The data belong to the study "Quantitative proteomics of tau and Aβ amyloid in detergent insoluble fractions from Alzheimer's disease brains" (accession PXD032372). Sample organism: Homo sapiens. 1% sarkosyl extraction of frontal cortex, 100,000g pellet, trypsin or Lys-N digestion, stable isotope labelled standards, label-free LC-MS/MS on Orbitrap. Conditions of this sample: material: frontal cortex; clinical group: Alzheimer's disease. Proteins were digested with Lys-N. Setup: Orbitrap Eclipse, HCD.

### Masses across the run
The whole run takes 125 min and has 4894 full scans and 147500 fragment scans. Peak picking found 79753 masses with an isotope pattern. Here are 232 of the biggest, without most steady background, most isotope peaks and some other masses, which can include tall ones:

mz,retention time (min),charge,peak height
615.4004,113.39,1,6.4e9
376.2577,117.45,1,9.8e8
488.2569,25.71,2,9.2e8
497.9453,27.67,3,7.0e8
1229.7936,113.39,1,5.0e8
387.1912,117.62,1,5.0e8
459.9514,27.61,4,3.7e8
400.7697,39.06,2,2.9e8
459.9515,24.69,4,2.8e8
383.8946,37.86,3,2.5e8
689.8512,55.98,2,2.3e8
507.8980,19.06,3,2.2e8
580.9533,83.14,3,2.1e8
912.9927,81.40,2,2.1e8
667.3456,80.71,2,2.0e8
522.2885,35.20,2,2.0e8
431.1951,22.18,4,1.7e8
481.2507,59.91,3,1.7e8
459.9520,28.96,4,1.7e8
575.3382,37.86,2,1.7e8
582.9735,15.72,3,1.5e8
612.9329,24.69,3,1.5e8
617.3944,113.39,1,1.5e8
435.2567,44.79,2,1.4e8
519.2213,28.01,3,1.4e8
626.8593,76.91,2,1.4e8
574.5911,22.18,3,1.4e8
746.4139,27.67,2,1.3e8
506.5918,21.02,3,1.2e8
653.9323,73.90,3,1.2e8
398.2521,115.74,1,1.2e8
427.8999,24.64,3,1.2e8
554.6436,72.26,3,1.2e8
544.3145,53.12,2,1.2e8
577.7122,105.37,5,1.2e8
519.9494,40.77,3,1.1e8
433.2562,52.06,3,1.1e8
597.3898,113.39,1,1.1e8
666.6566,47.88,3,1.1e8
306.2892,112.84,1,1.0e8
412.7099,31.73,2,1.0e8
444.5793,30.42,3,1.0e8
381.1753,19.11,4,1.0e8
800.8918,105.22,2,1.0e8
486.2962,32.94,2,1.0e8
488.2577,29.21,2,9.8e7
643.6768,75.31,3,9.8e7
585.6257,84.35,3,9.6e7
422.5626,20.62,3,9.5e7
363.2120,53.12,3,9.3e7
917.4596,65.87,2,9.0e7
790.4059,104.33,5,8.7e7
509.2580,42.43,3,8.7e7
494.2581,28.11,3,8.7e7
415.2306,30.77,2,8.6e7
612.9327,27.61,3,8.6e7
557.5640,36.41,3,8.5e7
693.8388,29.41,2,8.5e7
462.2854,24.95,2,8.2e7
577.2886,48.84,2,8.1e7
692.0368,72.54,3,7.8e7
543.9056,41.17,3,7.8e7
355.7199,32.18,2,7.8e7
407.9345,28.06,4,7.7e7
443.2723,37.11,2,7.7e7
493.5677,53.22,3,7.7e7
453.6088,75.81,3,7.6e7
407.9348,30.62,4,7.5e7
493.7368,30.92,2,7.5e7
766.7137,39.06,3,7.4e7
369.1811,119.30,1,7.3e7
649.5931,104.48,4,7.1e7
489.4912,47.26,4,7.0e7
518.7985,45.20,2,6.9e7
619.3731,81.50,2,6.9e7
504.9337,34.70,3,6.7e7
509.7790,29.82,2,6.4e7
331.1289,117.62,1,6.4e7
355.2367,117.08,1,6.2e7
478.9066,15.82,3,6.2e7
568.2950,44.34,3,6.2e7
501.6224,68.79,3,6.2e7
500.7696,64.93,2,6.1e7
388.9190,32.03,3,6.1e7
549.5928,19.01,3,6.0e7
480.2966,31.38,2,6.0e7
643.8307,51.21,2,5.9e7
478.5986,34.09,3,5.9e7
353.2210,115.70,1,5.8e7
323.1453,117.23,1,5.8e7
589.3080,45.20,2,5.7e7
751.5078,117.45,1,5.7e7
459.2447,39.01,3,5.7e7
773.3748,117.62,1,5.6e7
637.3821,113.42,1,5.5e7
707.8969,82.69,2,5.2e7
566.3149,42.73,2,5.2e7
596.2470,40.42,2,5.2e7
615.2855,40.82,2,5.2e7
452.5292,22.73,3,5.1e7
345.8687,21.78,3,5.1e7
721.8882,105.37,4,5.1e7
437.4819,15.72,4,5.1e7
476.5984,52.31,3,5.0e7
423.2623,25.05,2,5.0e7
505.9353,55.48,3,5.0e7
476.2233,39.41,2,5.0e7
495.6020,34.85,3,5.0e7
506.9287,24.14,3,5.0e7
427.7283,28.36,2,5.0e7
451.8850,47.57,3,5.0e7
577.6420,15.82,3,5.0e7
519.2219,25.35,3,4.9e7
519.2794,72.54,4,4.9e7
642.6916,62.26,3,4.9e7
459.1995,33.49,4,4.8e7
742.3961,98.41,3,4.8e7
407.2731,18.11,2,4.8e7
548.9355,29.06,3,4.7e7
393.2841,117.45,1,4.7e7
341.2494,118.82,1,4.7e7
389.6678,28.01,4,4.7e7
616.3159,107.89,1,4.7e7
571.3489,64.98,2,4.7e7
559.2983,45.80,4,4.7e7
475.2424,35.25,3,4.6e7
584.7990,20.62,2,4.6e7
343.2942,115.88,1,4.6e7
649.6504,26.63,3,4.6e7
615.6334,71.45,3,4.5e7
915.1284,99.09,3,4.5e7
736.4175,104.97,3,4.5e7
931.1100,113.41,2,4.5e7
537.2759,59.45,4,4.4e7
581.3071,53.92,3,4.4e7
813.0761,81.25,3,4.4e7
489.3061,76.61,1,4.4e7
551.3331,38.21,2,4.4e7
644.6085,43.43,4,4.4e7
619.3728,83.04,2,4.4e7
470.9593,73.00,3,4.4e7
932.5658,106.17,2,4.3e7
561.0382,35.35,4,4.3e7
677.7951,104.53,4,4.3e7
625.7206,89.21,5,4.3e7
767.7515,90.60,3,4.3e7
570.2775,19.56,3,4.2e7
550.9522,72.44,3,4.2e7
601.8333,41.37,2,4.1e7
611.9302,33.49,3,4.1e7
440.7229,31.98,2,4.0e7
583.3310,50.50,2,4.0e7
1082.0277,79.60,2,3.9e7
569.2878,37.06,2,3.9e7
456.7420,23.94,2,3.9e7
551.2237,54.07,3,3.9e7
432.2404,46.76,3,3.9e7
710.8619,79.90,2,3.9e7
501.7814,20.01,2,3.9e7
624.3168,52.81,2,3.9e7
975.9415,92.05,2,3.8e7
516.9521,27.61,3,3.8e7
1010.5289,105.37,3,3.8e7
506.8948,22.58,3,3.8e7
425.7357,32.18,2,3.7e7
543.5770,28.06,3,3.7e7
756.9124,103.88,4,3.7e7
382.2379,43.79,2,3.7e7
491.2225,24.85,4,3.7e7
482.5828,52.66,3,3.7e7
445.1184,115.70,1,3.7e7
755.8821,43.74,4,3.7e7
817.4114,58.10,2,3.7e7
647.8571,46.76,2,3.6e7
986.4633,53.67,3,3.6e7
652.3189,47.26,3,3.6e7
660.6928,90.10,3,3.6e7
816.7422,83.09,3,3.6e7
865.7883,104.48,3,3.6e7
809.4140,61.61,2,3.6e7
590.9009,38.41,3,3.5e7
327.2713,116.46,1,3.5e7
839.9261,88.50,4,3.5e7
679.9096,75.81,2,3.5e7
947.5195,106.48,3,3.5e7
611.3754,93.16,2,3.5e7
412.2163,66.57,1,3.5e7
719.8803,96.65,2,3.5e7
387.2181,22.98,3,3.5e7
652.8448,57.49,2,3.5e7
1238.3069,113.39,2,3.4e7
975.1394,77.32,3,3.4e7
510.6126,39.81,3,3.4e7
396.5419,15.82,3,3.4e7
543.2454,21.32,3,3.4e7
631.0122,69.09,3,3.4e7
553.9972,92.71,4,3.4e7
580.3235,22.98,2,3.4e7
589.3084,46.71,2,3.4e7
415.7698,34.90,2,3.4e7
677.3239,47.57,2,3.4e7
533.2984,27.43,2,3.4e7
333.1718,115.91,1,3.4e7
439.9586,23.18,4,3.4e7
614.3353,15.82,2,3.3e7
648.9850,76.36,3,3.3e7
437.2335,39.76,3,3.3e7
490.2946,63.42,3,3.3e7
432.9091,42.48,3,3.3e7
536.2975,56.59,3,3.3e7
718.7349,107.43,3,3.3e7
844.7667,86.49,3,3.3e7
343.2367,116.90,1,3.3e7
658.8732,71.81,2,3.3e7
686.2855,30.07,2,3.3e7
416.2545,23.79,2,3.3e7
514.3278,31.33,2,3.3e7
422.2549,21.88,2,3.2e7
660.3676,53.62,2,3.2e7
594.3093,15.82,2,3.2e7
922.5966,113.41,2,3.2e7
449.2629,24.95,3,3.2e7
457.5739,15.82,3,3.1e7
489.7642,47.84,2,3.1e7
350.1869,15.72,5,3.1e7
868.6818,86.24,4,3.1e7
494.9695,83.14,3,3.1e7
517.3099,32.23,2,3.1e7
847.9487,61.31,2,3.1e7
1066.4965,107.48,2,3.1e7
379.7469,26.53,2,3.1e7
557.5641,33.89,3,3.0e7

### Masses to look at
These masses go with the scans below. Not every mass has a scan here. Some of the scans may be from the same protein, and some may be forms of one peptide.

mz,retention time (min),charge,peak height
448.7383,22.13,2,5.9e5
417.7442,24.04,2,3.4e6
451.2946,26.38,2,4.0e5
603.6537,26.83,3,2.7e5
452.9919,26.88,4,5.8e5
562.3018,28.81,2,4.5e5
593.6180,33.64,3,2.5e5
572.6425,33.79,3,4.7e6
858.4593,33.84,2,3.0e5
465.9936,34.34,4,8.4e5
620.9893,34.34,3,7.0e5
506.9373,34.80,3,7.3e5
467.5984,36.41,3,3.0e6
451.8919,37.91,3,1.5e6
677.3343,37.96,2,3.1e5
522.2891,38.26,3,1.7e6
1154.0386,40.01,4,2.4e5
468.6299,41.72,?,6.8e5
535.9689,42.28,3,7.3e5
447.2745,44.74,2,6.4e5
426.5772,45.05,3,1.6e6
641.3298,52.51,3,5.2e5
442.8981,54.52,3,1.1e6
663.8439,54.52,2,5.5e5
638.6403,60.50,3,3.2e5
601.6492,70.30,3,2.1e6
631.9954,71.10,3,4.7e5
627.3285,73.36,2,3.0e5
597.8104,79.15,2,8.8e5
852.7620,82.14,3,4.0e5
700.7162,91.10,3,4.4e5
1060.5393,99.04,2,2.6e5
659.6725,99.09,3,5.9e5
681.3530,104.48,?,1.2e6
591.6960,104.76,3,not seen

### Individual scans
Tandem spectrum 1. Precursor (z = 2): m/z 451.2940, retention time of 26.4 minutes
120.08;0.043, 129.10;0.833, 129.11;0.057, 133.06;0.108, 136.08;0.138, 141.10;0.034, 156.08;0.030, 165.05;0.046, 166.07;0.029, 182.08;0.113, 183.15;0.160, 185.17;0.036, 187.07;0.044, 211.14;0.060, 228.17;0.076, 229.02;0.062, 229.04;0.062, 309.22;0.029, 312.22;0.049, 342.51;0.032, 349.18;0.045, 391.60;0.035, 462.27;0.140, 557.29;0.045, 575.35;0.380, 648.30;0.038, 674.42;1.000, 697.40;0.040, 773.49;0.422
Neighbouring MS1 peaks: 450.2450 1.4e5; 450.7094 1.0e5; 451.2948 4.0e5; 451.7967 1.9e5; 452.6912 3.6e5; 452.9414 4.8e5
Suggested sequence: KVVLISRS
Chance of being right: 0.99
Protein: Very-long-chain 3-oxoacyl-CoA reductase (HSD17B12, Q53GQ0)
Fragment annotation:
349.18 y3
462.27 y4
575.35 y5
674.42 y6
773.49 y7
228.17 b2
211.14 b2-NH3
129.11 R immonium

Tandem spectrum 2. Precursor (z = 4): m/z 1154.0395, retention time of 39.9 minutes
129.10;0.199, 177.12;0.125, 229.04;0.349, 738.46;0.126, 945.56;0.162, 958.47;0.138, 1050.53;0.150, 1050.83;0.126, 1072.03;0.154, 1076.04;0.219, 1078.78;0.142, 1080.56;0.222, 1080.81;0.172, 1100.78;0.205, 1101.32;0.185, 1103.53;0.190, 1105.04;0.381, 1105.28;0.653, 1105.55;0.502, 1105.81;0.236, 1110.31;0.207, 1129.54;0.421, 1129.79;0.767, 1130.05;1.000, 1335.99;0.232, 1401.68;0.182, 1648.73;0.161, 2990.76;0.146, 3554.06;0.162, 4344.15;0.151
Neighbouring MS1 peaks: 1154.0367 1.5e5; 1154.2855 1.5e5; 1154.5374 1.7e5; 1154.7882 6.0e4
Suggested sequence: not identified

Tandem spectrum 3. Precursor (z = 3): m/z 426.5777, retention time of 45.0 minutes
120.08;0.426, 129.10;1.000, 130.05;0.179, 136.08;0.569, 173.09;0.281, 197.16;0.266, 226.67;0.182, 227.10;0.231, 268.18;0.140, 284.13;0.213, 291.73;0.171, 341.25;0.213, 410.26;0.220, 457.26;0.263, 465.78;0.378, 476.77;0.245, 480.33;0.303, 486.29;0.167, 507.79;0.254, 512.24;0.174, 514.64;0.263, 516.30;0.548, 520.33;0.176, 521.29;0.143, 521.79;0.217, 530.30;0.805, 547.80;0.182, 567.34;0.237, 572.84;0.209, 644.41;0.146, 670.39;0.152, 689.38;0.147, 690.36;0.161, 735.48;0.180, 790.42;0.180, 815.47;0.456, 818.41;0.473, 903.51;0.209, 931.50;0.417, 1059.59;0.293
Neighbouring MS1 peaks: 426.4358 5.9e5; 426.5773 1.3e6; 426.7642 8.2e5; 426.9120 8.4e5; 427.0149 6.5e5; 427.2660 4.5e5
Suggested sequence: KLQLRYQEIS
Chance of being right: 0.60
Protein: NADH dehydrogenase [ubiquinone] 1 alpha subcomplex subunit 7 (NDUFA7, O95182), if the peptide is right
Fragment annotation:
465.78 b7++
1059.59 b8
530.30 b8++
457.26 b7-NH3++
521.29 b8-H2O++
521.79 b8-NH3++
136.08 Y immonium

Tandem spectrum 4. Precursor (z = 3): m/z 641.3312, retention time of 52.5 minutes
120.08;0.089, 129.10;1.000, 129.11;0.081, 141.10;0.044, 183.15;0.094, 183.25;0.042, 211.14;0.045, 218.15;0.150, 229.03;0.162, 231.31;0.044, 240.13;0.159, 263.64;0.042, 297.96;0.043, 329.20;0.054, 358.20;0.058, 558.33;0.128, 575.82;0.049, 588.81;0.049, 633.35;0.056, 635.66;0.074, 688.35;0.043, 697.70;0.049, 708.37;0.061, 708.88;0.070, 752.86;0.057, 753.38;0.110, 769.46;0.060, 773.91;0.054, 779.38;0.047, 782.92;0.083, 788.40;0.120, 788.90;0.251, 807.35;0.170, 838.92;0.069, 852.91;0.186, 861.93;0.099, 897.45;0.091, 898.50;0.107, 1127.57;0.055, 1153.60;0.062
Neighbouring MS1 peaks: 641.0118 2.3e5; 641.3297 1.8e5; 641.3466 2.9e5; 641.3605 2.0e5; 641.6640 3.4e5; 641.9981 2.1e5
Suggested sequence: KAFC(+57.02)AGGDIRVISEAEKA
Chance of being right: 0.90
Protein: 3-hydroxyisobutyryl-CoA hydrolase, mitochondrial (HIBCH, Q6NVY1)
Fragment annotation:
218.15 y2
558.33 y10++
708.37 y14++
861.93 y16++
897.45 y17++
807.35 b8
688.35 b13++
788.40 b15++
852.91 b16++
779.38 y15-H2O++
329.20 b3-H2O
635.66 p-NH3+++
120.08 F immonium
129.11 R immonium

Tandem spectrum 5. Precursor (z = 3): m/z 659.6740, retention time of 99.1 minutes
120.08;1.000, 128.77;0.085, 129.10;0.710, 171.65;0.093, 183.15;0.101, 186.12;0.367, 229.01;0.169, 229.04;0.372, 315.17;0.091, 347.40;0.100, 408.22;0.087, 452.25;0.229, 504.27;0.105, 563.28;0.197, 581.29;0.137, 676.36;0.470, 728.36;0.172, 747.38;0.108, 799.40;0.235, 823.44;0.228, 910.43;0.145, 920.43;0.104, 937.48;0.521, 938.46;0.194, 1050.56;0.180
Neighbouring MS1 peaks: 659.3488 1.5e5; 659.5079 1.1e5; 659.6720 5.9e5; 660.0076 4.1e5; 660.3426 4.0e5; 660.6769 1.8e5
Suggested sequence: KFLDTAFNLQAFEGKTF
Chance of being right: 0.99
Protein: 2-oxoglutarate dehydrogenase-like, mitochondrial (OGDHL, Q9ULD0)
Fragment annotation:
452.25 y4
581.29 y5
728.36 y6
799.40 y7
504.27 b4
676.36 b6
823.44 b7
937.48 b8
1050.56 b9
563.28 y5-H2O
910.43 y8-NH3
186.12 b3-H2O++
315.17 int. EGK
120.08 F immonium

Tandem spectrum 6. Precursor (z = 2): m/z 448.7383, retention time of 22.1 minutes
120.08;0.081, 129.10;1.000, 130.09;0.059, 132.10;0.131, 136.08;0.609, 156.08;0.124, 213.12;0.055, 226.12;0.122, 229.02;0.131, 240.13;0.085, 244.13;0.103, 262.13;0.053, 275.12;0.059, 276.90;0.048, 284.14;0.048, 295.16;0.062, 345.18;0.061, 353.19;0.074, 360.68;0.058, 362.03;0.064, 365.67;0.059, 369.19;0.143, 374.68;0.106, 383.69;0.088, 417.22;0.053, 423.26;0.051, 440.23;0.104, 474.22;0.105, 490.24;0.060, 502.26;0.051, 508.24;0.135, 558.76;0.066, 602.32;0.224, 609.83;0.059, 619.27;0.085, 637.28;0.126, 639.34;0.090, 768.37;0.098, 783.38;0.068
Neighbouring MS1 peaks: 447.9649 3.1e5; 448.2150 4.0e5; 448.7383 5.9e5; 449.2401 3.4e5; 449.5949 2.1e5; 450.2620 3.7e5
Suggested sequence: KETDKYI
Chance of being right: 0.90
Protein: Syntaxin-7 (STX7, O15400)
Fragment annotation:
132.10 y1
295.16 y2
423.26 y3
639.34 y5
768.37 y6
474.22 b4
602.32 b5
240.13 b2-H2O
374.68 b6-NH3++
440.23 p-NH3++
345.18 int. TDK
508.24 int. TDKY
136.08 Y immonium

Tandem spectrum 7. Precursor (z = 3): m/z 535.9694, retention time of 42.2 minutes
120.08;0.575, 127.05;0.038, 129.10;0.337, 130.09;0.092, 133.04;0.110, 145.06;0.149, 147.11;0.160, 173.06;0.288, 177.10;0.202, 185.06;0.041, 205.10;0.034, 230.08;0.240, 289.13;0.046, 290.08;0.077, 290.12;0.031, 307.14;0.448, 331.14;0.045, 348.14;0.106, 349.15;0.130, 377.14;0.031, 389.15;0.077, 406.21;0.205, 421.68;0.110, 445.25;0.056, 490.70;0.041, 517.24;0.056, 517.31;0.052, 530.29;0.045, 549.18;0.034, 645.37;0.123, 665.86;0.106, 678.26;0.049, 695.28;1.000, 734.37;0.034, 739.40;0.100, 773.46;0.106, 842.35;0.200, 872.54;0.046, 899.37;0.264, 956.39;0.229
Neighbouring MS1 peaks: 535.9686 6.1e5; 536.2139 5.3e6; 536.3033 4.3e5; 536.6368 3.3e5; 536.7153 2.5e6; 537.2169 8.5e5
Suggested sequence: KFTEEVVKQTQRI
Chance of being right: 0.99
Protein: 4-trimethylaminobutyraldehyde dehydrogenase (ALDH9A1, P49189)
Fragment annotation:
517.31 y4
645.37 y5
773.46 y6
872.54 y7
665.86 y11++
739.40 y12++
734.37 b6
530.29 p-NH3+++
120.08 F immonium

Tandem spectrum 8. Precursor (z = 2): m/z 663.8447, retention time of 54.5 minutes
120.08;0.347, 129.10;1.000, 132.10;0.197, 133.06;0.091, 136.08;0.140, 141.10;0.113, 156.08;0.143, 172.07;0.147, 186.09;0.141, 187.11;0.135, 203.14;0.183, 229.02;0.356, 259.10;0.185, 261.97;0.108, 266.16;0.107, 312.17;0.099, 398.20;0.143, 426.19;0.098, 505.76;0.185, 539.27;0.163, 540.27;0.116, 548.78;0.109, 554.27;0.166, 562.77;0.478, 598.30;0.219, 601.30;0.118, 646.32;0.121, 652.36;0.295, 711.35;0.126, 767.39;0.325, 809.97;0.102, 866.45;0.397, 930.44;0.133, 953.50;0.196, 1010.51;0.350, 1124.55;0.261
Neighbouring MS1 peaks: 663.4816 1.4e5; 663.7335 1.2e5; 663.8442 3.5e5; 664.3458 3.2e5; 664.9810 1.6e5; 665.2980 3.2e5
Suggested sequence: KHC(+57.02)ILDVSGNAI
Chance of being right: 0.99
Protein: Disks large homolog 2 (DLG2, Q15700) (or a close relative)
Fragment annotation:
132.10 y1
203.14 y2
266.16 b2
426.19 b3
539.27 b4
652.36 b5
767.39 b6
866.45 b7
953.50 b8
1010.51 b9
505.76 b9++
1124.55 b10
562.77 b10++
598.30 b11++
554.27 b10-NH3++
172.07 int. GN
186.09 int. NA
187.11 int. VS
259.10 int. SGN

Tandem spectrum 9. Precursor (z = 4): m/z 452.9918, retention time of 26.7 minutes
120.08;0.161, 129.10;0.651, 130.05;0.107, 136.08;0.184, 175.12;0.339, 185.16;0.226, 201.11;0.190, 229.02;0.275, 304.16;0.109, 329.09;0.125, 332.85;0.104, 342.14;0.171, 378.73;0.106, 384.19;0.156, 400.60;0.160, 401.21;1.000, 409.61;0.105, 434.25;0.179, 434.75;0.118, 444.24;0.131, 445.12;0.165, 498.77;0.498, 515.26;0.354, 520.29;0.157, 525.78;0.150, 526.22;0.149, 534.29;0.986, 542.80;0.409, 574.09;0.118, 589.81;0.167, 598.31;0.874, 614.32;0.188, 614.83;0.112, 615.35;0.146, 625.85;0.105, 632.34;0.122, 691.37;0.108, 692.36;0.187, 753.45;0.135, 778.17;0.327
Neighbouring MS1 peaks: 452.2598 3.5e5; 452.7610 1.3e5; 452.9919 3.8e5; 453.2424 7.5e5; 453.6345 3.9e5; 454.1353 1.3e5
Suggested sequence: KLRAFHNEAQVNPER
Chance of being right: 0.99
Protein: T-complex protein 1 subunit alpha (TCP1, P17987)
Fragment annotation:
175.12 y1
304.16 y2
401.21 y3
201.11 y3++
515.26 y4
614.32 y5
753.45 b6
434.25 b7++
498.77 b8++
332.85 b8+++
534.29 b9++
598.31 b10++
384.19 y3-NH3
525.78 b9-NH3++
589.81 b10-NH3++
120.08 F immonium

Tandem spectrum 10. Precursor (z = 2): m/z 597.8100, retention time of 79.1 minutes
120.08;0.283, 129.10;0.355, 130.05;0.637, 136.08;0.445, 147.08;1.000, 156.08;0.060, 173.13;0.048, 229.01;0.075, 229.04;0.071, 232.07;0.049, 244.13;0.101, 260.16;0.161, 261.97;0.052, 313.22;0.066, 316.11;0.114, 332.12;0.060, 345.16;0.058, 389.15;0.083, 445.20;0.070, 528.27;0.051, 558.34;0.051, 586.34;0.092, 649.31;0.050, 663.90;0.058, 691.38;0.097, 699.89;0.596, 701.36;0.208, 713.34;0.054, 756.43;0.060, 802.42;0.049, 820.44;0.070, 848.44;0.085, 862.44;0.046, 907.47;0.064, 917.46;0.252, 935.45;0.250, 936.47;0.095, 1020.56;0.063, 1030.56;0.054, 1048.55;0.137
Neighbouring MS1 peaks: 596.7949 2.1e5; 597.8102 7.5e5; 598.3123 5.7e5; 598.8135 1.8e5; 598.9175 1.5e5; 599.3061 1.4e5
Suggested sequence: KIAC(+57.02)LDFSLQ
Chance of being right: 0.99
Protein: T-complex protein 1 subunit alpha (TCP1, P17987)
Fragment annotation:
147.08 y1
260.16 y2
313.22 b3
586.34 b5
701.36 b6
848.44 b7
935.45 b8
1048.55 b9
130.05 y1-NH3
917.46 b8-H2O
820.44 a7
907.47 a8
1020.56 a9
232.07 int. AC(+57.02)
345.16 int. IAC(+57.02)
389.15 int. C(+57.02)LD
120.08 F immonium

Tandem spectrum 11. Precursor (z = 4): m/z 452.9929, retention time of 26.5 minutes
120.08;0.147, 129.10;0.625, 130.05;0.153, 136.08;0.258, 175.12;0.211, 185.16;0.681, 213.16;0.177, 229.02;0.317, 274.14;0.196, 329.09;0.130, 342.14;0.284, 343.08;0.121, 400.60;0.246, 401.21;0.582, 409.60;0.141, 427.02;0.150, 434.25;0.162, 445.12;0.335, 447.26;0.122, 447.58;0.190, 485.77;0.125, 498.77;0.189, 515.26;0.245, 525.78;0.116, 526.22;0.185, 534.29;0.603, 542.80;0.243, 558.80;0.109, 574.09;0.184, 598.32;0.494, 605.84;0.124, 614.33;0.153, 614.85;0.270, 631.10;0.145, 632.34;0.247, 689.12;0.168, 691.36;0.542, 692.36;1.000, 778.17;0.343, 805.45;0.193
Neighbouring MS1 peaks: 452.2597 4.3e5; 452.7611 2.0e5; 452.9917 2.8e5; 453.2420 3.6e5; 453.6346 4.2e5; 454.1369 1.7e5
The same precursor as scan 9 and at about the same time. Recurring here: that scan's b7++, b8++, b9++, b10++, y1, y3, y4 and y5.
Suggested sequence: KLRAFHNEAQVNPER
Chance of being right: 0.99
Protein: T-complex protein 1 subunit alpha (TCP1, P17987)
Fragment annotation:
175.12 y1
401.21 y3
515.26 y4
614.33 y5
434.25 b7++
498.77 b8++
534.29 b9++
598.32 b10++
120.08 F immonium

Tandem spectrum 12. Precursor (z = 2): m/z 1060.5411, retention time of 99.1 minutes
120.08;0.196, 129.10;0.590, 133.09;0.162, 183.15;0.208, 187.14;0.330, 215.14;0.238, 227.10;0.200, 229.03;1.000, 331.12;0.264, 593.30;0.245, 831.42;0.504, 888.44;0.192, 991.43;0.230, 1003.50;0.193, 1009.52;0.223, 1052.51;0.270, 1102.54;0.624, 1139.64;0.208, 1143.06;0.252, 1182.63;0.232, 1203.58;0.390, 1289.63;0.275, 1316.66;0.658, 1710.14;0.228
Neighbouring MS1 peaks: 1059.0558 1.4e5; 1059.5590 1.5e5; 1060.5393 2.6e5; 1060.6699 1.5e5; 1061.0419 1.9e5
Suggested sequence: KM(+15.99)LVDDIGDVTITNDGATIL
Chance of being right: 0.90
Protein: T-complex protein 1 subunit alpha (TCP1, P17987)
Fragment annotation:
1289.63 y13
831.42 b7
888.44 b8
1102.54 b10
1203.58 b11
1316.66 b12
593.30 b11-H2O++
331.12 int. TND

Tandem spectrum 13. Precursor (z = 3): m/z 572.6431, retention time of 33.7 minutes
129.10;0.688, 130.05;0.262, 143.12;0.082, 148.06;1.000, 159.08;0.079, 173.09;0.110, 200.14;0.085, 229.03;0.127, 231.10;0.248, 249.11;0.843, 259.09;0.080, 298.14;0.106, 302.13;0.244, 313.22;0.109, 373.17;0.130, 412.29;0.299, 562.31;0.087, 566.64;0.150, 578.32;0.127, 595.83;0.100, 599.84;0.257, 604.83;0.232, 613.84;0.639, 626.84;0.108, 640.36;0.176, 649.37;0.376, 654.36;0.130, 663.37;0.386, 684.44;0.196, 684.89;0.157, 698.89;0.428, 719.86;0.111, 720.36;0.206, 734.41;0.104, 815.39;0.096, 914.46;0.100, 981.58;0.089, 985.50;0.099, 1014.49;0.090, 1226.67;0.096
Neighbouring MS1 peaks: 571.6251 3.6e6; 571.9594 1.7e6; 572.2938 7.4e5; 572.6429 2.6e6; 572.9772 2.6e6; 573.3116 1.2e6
Suggested sequence: KALVSGKPAESSAVAATE
Chance of being right: 0.99
Protein: NADH dehydrogenase [ubiquinone] 1 alpha subcomplex subunit 7 (NDUFA7, O95182)
Fragment annotation:
148.06 y1
249.11 y2
200.14 b2
313.22 b3
412.29 b4
684.44 b7
981.58 b10
578.32 b12++
1226.67 b13
613.84 b13++
663.37 b14++
698.89 b15++
734.41 b16++
130.05 y1-H2O
231.10 y2-H2O
302.13 y3-H2O
373.17 y4-H2O
604.83 b13-H2O++
654.36 b14-H2O++
566.64 p-H2O+++
159.08 int. SA
173.09 int. AT
298.14 int. PAE

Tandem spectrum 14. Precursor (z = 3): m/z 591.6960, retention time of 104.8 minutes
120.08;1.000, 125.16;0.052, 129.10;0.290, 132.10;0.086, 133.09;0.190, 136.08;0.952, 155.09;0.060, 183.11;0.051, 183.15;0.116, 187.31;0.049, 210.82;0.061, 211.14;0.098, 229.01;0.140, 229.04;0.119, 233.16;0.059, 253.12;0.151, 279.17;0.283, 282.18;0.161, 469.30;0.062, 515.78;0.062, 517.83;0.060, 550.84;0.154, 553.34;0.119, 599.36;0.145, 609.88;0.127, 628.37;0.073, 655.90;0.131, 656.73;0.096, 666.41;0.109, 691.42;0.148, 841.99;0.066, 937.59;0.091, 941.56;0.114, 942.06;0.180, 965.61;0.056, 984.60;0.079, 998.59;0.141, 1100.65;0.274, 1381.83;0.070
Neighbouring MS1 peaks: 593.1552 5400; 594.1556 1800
Suggested sequence: KRLQVAQLYPIAIFI
Chance of being right: 0.99
Protein: Disks large homolog 2 (DLG2, Q15700)
Fragment annotation:
132.10 y1
279.17 y2
937.59 b8
469.30 b8++
1100.65 b9
550.84 b9++
599.36 b10++
655.90 b11++
1381.83 b12
691.42 b12++
183.15 int. PI-CO
211.14 int. PI
282.18 int. PIA
120.08 F immonium
136.08 Y immonium

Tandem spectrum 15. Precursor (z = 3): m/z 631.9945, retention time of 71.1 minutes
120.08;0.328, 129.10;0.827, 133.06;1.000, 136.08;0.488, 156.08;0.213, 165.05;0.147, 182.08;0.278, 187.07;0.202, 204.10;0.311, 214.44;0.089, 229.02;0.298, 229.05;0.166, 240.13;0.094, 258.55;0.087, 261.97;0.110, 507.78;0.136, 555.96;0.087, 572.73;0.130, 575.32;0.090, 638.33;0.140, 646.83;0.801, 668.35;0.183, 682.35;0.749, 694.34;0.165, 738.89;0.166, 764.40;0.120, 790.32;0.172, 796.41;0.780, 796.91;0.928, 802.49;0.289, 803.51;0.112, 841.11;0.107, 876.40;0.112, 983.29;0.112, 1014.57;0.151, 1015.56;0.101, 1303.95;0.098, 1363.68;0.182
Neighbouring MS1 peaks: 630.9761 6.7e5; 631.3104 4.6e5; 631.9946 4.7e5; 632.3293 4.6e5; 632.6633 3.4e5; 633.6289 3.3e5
Suggested sequence: KAYVRLAPDYDALDVAN
Chance of being right: 0.99
Protein: Large ribosomal subunit protein uL23 (RPL23A, P62750)
Fragment annotation:
133.06 y1
204.10 y2
802.49 b7
1014.57 b9
507.78 b9++
646.83 b11++
1363.68 b12
682.35 b12++
738.89 b13++
796.41 b14++
187.07 y2-NH3
638.33 b11-NH3++
136.08 Y immonium
796.91 b14++ M+1

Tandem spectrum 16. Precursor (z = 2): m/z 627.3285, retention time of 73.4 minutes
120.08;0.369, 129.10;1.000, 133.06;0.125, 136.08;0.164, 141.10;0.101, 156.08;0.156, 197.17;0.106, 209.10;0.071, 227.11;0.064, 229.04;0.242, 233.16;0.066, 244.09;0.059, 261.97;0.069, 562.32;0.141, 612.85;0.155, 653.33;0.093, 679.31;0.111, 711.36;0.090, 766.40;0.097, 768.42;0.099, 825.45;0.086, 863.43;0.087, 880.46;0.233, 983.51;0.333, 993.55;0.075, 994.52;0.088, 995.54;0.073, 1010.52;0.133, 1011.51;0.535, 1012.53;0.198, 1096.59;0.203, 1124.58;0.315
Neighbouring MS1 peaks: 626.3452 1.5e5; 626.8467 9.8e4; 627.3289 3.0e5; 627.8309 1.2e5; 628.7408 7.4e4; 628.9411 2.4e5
Suggested sequence: KYFVDINIQN
Chance of being right: 0.99
Protein: Syntaphilin (SNPH, O15079) (or a close relative)
Fragment annotation:
133.06 y1
653.33 b5
766.40 b6
880.46 b7
993.55 b8
244.09 y2-NH3
863.43 b7-NH3
120.08 F immonium
136.08 Y immonium

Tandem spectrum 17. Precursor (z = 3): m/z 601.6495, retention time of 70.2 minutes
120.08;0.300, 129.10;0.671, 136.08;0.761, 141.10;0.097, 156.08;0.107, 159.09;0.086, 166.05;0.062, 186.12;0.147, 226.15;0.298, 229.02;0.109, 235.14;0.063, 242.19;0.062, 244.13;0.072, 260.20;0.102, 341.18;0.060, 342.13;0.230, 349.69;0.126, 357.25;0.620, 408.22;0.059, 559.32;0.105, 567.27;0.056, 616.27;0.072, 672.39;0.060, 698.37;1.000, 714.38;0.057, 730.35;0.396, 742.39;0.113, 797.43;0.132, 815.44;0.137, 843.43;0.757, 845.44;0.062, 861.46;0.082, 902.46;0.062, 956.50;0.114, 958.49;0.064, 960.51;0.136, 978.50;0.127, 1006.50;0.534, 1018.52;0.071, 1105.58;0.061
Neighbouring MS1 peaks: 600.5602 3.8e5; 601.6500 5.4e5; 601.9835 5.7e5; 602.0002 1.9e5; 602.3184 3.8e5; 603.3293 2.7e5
Suggested sequence: KVLC(+57.02)GGDIYVPEDPKL
Chance of being right: 0.90
Protein: 4-trimethylaminobutyraldehyde dehydrogenase (ALDH9A1, P49189)
Fragment annotation:
260.20 y2
357.25 y3
698.37 y6
349.69 y6++
797.43 y7
960.51 y8
730.35 b7
843.43 b8
1006.50 b9
1105.58 b10
242.19 y2-H2O
341.18 y6-NH3++
815.44 a8
978.50 a9
226.15 int. PK
342.13 int. PED
567.27 int. PEDPK
136.08 Y immonium

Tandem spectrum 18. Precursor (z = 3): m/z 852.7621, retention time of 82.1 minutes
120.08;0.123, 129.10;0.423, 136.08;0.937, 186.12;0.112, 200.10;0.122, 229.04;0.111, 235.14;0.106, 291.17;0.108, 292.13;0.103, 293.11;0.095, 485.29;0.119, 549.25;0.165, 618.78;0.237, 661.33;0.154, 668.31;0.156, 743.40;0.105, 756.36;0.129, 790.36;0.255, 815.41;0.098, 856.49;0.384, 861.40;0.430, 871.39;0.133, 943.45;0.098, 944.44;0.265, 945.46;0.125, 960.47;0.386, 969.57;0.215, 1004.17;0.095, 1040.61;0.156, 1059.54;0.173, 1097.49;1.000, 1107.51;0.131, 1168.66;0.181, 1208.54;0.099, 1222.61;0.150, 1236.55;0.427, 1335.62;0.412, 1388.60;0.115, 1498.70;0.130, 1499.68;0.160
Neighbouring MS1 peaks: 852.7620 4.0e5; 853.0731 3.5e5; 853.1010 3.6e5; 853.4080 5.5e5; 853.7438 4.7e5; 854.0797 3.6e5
Suggested sequence: KGAGQTVTIIAQYQPEDYARFEA
Chance of being right: 0.90
Protein: Disks large homolog 2 (DLG2, Q15700)
Fragment annotation:
756.36 y6
871.39 y7
1097.49 y9
549.25 y9++
1388.60 y11
186.12 b2
743.40 b8
856.49 b9
969.57 b10
485.29 b10++
1040.61 b11
1168.66 b12
1208.54 y10-NH3
120.08 b3-H2O++
200.10 int. AQ
292.13 int. QY
136.08 Y immonium

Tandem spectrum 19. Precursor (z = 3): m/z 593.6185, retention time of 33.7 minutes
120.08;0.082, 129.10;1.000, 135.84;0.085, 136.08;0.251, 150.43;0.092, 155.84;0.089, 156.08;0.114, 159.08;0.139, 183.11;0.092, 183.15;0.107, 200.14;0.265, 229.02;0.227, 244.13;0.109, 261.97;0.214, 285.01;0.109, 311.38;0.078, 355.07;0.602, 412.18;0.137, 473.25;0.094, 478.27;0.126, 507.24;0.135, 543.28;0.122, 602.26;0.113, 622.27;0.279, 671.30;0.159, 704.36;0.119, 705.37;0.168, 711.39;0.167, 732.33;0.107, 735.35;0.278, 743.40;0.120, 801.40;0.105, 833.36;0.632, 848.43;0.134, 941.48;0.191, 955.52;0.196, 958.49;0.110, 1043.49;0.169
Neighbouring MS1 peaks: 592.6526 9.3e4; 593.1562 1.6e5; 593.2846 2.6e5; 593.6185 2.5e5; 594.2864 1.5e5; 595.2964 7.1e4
Suggested sequence: KADSEASSGPLLDDKASS as its M+1 isotope
Chance of being right: 0.90
Protein: SLIT-ROBO Rho GTPase-activating protein 3 (SRGAP3, O43295)
Fragment annotation:
507.24 y5
622.27 y6
735.35 y7
848.43 y8
473.25 y9++
200.14 b2
833.36 b9
1043.49 b11
183.11 b2-NH3
671.30 b7-H2O

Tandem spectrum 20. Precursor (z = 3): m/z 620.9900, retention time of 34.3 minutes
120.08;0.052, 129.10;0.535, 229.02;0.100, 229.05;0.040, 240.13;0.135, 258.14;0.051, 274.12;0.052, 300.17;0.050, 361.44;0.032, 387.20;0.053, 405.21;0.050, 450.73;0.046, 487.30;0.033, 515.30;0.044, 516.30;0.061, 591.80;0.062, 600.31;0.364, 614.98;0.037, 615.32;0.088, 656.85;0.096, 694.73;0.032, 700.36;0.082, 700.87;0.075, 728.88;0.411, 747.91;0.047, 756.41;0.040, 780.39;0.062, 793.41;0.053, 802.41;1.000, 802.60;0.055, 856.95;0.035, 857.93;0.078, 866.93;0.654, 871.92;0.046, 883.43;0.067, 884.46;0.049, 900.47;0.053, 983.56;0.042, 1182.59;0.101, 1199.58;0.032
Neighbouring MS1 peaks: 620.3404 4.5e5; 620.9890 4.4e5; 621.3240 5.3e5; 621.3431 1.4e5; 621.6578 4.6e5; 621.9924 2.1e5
Suggested sequence: KEFGSLPTTPSEQRQR
Chance of being right: 0.90
Protein: Syntaxin-7 (STX7, O15400)
Fragment annotation:
900.47 y7
450.73 y7++
600.31 y10++
656.85 y11++
700.36 y12++
728.88 y13++
802.41 y14++
866.93 y15++
258.14 b2
405.21 b3
883.43 y7-NH3
1182.59 y10-NH3
591.80 y10-NH3++
793.41 y14-H2O++
857.93 y15-H2O++
240.13 b2-H2O
387.20 b3-H2O
614.98 p-H2O+++
615.32 p-NH3+++
120.08 F immonium

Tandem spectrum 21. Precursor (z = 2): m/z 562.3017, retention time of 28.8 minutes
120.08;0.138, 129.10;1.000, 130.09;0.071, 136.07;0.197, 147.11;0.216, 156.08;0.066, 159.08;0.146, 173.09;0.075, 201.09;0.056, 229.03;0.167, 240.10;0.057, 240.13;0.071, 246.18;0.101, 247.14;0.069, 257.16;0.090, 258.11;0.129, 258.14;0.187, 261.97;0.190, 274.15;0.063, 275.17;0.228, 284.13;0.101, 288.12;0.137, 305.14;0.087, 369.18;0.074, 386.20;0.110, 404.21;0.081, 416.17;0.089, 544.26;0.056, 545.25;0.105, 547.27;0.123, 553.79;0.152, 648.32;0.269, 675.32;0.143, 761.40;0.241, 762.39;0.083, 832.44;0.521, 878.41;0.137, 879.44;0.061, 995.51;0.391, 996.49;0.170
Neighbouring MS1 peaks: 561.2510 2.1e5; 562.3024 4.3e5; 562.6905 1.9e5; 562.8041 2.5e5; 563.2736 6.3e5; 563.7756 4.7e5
Suggested sequence: KYALTGDEVK
Chance of being right: 0.99
Protein: Small ribosomal subunit protein eS4, X isoform (RPS4X, P62701) (or a close relative)
Fragment annotation:
147.11 y1
246.18 y2
547.27 y5
648.32 y6
761.40 y7
832.44 y8
995.51 y9
878.41 b8
129.10 y1-H2O
130.09 y1-NH3
274.15 b2-H2O
553.79 p-NH3++
136.07 Y immonium

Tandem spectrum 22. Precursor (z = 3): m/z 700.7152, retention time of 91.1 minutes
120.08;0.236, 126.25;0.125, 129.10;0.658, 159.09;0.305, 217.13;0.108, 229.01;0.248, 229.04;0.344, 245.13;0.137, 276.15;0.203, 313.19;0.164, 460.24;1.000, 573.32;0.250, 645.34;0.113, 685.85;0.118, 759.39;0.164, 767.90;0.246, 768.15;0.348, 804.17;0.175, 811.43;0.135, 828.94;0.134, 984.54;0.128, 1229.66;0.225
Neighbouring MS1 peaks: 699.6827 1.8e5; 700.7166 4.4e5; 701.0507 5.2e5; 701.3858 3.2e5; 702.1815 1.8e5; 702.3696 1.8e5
Suggested sequence: KLVIEEQSGPFIWIPSKE
Chance of being right: 0.90
Protein: Disks large homolog 2 (DLG2, Q15700)
Fragment annotation:
276.15 y2
460.24 y4
573.32 y5
759.39 y6
984.54 b9
685.85 y12-H2O++
217.13 int. PF-CO
245.13 int. PF
313.19 int. PSK
120.08 F immonium
159.09 W immonium

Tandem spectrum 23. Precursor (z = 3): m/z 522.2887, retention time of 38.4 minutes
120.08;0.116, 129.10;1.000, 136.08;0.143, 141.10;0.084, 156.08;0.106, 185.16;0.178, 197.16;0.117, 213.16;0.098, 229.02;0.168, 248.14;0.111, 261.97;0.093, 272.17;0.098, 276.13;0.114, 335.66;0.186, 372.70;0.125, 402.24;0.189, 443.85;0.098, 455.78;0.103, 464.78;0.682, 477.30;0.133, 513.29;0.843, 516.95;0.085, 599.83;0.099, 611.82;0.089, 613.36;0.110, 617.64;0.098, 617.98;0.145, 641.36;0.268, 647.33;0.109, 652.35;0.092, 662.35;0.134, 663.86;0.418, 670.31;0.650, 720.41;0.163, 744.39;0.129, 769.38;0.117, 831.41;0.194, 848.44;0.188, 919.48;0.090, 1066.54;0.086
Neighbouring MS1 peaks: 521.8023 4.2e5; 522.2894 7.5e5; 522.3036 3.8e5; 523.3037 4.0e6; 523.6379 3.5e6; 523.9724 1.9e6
Suggested sequence: KLTGVFAPRPSTGPH
Chance of being right: 0.90
Protein: Small ribosomal subunit protein eS4, X isoform (RPS4X, P62701) (or a close relative)
Fragment annotation:
156.08 y1
848.44 y8
919.48 y9
1066.54 y10
611.82 y12++
662.35 y13++
831.41 y8-NH3
120.08 F immonium

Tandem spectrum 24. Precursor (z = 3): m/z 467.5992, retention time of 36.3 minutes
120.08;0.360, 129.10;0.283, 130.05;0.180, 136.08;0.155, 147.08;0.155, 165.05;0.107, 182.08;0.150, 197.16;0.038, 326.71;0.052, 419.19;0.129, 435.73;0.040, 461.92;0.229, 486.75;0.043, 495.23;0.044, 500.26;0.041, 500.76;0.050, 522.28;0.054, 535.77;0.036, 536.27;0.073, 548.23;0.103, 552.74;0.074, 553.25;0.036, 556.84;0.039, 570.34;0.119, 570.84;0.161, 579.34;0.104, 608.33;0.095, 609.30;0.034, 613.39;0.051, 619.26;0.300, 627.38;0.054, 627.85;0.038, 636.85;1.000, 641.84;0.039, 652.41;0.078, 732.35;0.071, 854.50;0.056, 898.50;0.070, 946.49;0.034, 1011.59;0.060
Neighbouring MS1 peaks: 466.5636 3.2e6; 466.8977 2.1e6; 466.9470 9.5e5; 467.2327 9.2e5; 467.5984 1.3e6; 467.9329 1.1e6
Suggested sequence: KGIRLTIAEERD
Chance of being right: 0.99
Protein: Small ribosomal subunit protein eS4, X isoform (RPS4X, P62701) (or a close relative)
Fragment annotation:
419.19 y3
548.23 y4
619.26 y5
732.35 y6
946.49 y8
608.33 y10++
636.85 y11++
627.85 y11-H2O++
652.41 b6-NH3
326.71 b6-NH3++
461.92 p-NH3+++

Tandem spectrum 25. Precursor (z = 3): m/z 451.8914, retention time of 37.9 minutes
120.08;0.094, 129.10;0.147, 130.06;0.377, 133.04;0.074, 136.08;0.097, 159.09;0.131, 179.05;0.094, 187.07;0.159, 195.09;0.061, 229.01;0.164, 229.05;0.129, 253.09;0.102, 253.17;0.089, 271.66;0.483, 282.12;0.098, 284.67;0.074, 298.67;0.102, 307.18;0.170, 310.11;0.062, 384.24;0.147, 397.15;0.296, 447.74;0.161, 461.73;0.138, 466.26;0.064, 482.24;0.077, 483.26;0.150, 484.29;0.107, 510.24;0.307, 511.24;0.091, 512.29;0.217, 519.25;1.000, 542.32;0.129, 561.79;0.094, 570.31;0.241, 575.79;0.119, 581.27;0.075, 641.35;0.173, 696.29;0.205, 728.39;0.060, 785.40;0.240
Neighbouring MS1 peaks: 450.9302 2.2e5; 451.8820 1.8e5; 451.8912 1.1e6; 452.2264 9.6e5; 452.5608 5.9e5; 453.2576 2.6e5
Suggested sequence: LRNWASGHDLQG
Chance of being right: 0.99
Protein: NADH dehydrogenase [ubiquinone] 1 alpha subcomplex subunit 7 (NDUFA7, O95182)
Fragment annotation:
384.24 b3
570.31 b4
641.35 b5
728.39 b6
785.40 b7
461.73 b8++
519.25 b9++
575.79 b10++
187.07 y2-NH3
696.29 y7-NH3
253.17 b2-NH3
510.24 b9-H2O++
542.32 a4
195.09 int. GH
253.09 int. HD
282.12 int. SGH
310.11 int. GHD
397.15 int. SGHD
159.09 W immonium

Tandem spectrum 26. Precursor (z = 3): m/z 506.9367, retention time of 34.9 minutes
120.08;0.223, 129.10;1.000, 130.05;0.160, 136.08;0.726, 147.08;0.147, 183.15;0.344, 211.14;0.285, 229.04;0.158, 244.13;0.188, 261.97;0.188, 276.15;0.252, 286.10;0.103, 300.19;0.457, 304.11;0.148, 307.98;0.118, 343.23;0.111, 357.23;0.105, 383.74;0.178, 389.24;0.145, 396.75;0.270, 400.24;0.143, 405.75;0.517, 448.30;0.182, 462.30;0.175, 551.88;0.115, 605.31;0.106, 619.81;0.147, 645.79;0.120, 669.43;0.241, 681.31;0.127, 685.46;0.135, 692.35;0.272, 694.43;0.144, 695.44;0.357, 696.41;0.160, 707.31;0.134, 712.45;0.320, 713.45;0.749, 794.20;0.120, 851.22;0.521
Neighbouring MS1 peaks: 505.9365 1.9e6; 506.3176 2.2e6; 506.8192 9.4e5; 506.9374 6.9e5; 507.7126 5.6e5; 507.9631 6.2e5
Suggested sequence: KDKLDQVSSEIKE
Chance of being right: 0.90
Protein: Very-long-chain 3-oxoacyl-CoA reductase (HSD17B12, Q53GQ0)
Fragment annotation:
276.15 y2
389.24 y3
605.31 y5
692.35 y6
244.13 b2
130.05 y1-H2O

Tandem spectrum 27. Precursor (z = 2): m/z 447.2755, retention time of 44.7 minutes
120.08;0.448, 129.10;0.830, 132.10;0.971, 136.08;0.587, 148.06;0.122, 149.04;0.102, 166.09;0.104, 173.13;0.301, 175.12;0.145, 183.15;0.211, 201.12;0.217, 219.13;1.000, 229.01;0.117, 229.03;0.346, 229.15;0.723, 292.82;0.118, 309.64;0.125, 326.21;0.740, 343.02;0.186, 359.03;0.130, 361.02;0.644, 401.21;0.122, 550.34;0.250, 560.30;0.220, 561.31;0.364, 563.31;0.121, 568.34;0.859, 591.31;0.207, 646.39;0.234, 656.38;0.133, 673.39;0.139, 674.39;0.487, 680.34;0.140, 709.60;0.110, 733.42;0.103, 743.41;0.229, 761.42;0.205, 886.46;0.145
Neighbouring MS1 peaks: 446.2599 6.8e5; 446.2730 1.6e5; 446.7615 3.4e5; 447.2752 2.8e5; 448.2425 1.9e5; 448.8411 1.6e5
Suggested sequence: KAVTPAPPI
Chance of being right: 0.80
Protein: NADH dehydrogenase [ubiquinone] 1 alpha subcomplex subunit 7 (NDUFA7, O95182), if the peptide is right
Fragment annotation:
132.10 y1
229.15 y2
326.21 y3
568.34 b6
550.34 b6-H2O

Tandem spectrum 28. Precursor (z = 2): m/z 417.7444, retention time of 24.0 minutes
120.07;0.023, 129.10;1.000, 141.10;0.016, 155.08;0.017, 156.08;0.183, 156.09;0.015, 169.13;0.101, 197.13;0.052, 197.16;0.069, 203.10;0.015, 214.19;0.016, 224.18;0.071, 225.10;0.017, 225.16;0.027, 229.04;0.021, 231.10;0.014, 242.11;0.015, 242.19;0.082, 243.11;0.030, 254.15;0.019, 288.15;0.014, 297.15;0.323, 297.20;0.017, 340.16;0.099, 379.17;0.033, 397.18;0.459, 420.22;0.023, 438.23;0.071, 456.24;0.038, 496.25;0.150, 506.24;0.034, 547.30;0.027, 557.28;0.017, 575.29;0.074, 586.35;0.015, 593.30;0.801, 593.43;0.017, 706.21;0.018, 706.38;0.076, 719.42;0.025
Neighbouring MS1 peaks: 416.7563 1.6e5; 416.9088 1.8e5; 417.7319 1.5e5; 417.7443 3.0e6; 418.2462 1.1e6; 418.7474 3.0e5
Suggested sequence: KLPVGPSH
Chance of being right: 0.99
Protein: NADH dehydrogenase [ubiquinone] 1 alpha subcomplex subunit 7 (NDUFA7, O95182)
Fragment annotation:
156.08 y1
243.11 y2
340.16 y3
397.18 y4
496.25 y5
593.30 y6
297.15 y6++
706.38 y7
242.19 b2
225.10 y2-H2O
379.17 y4-H2O
575.29 y6-H2O
288.15 y6-H2O++
224.18 b2-H2O
225.16 b2-NH3
214.19 a2
155.08 int. GP
169.13 int. PV-CO
197.13 int. PV
242.11 int. GPS
254.15 int. PVG
438.23 int. PVGPS

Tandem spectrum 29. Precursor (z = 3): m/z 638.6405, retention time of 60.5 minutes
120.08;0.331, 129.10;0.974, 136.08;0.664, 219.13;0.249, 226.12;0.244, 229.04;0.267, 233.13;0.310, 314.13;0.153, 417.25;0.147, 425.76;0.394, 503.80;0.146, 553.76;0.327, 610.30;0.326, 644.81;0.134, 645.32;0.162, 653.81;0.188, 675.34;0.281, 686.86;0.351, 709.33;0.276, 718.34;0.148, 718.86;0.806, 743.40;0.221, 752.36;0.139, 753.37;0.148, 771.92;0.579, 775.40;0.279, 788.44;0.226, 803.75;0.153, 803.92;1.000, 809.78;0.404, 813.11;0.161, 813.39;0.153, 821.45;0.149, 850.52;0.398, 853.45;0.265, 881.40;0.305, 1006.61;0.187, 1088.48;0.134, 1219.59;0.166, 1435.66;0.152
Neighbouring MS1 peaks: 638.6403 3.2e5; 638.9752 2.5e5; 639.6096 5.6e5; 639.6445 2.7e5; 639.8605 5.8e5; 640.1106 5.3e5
Suggested sequence: KLDHEEEPQLSEPYLS
Chance of being right: 0.90
Protein: Ganglioside-induced differentiation-associated protein 1-like 1 (GDAP1L1, Q96MZ0)
Fragment annotation:
219.13 y2
752.36 b6
881.40 b7
553.76 b9++
1219.59 b10
610.30 b10++
653.81 b11++
1435.66 b12
718.34 b12++
644.81 b11-H2O++
709.33 b12-H2O++
314.13 int. SEP
136.08 Y immonium
645.32 b11-H2O++ M+1

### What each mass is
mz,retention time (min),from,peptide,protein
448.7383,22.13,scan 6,KETDKYI,STX7
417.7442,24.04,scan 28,KLPVGPSH,NDUFA7
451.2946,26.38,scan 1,KVVLISRS,HSD17B12
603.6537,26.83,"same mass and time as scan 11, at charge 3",KLRAFHNEAQVNPER,TCP1
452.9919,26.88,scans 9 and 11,KLRAFHNEAQVNPER,TCP1
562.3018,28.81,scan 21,KYALTGDEVK,RPS4X (or a close relative)
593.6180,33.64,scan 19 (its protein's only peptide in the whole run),KADSEASSGPLLDDKASS as its M+1 isotope,SRGAP3 (rests on one peptide)
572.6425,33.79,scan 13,KALVSGKPAESSAVAATE,NDUFA7
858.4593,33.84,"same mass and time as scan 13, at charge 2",KALVSGKPAESSAVAATE,NDUFA7
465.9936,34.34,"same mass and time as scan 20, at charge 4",KEFGSLPTTPSEQRQR,STX7
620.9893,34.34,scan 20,KEFGSLPTTPSEQRQR,STX7
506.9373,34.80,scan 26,KDKLDQVSSEIKE,HSD17B12
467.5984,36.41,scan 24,KGIRLTIAEERD,RPS4X (or a close relative)
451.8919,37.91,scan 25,LRNWASGHDLQG,NDUFA7
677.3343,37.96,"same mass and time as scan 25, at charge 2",LRNWASGHDLQG,NDUFA7
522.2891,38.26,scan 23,KLTGVFAPRPSTGPH,RPS4X (or a close relative)
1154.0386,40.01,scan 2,unknown,-
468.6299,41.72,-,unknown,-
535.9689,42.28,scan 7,KFTEEVVKQTQRI,ALDH9A1
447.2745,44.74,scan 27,KAVTPAPPI (uncertain),"NDUFA7, if the peptide is right"
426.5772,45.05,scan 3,KLQLRYQEIS (uncertain),"NDUFA7, if the peptide is right"
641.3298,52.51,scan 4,KAFC(+57.02)AGGDIRVISEAEKA,HIBCH
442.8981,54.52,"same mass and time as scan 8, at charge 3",KHC(+57.02)ILDVSGNAI,DLG2 (or a close relative)
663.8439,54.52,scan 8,KHC(+57.02)ILDVSGNAI,DLG2 (or a close relative)
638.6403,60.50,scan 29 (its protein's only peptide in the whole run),KLDHEEEPQLSEPYLS,GDAP1L1 (rests on one peptide)
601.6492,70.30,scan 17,KVLC(+57.02)GGDIYVPEDPKL,ALDH9A1
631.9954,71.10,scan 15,KAYVRLAPDYDALDVAN,RPL23A
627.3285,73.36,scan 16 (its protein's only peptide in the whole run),KYFVDINIQN,SNPH (or a close relative) (rests on one peptide)
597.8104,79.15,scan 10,KIAC(+57.02)LDFSLQ,TCP1
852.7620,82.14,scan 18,KGAGQTVTIIAQYQPEDYARFEA,DLG2
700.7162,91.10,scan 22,KLVIEEQSGPFIWIPSKE,DLG2
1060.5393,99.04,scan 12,KM(+15.99)LVDDIGDVTITNDGATIL,TCP1
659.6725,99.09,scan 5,KFLDTAFNLQAFEGKTF,OGDHL
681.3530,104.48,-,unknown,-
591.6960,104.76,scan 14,KRLQVAQLYPIAIFI,DLG2

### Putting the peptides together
- Scans 1 and 26: 2 peptides of Very-long-chain 3-oxoacyl-CoA reductase (HSD17B12, Q53GQ0). These scans cover residues 76-96 of its 312 residues.
- Scans 6 and 20: 2 peptides of Syntaxin-7 (STX7, O15400). These scans cover residues 64-86 of its 261 residues.
- Scans 7 and 17: 2 peptides of 4-trimethylaminobutyraldehyde dehydrogenase (ALDH9A1, P49189). These scans cover residues 303-315 and 352-367 of its 494 residues.
- Scans 8, 14, 18 and 22: 4 peptides of Disks large homolog 2 (DLG2, Q15700). These scans cover residues 488-510, 770-796 and 851-868 of its 870 residues. 1 of the peptides could also come from a close relative.
- Scans 9, 10, 11 and 12: 3 peptides of T-complex protein 1 subunit alpha (TCP1, P17987). These scans cover residues 43-62, 233-242 and 466-480 of its 556 residues.
- Scans 13, 25 and 28: 3 peptides of NADH dehydrogenase [ubiquinone] 1 alpha subcomplex subunit 7 (NDUFA7, O95182). These scans cover residues 11-22, 40-47 and 74-91 of its 113 residues. Scans 3 and 27 may belong here too.
- Scans 21, 23 and 24: 3 peptides of Small ribosomal subunit protein eS4, X isoform (RPS4X, P62701). These scans cover residues 22-36, 53-62 and 242-253 of its 263 residues. Each could also come from a close relative.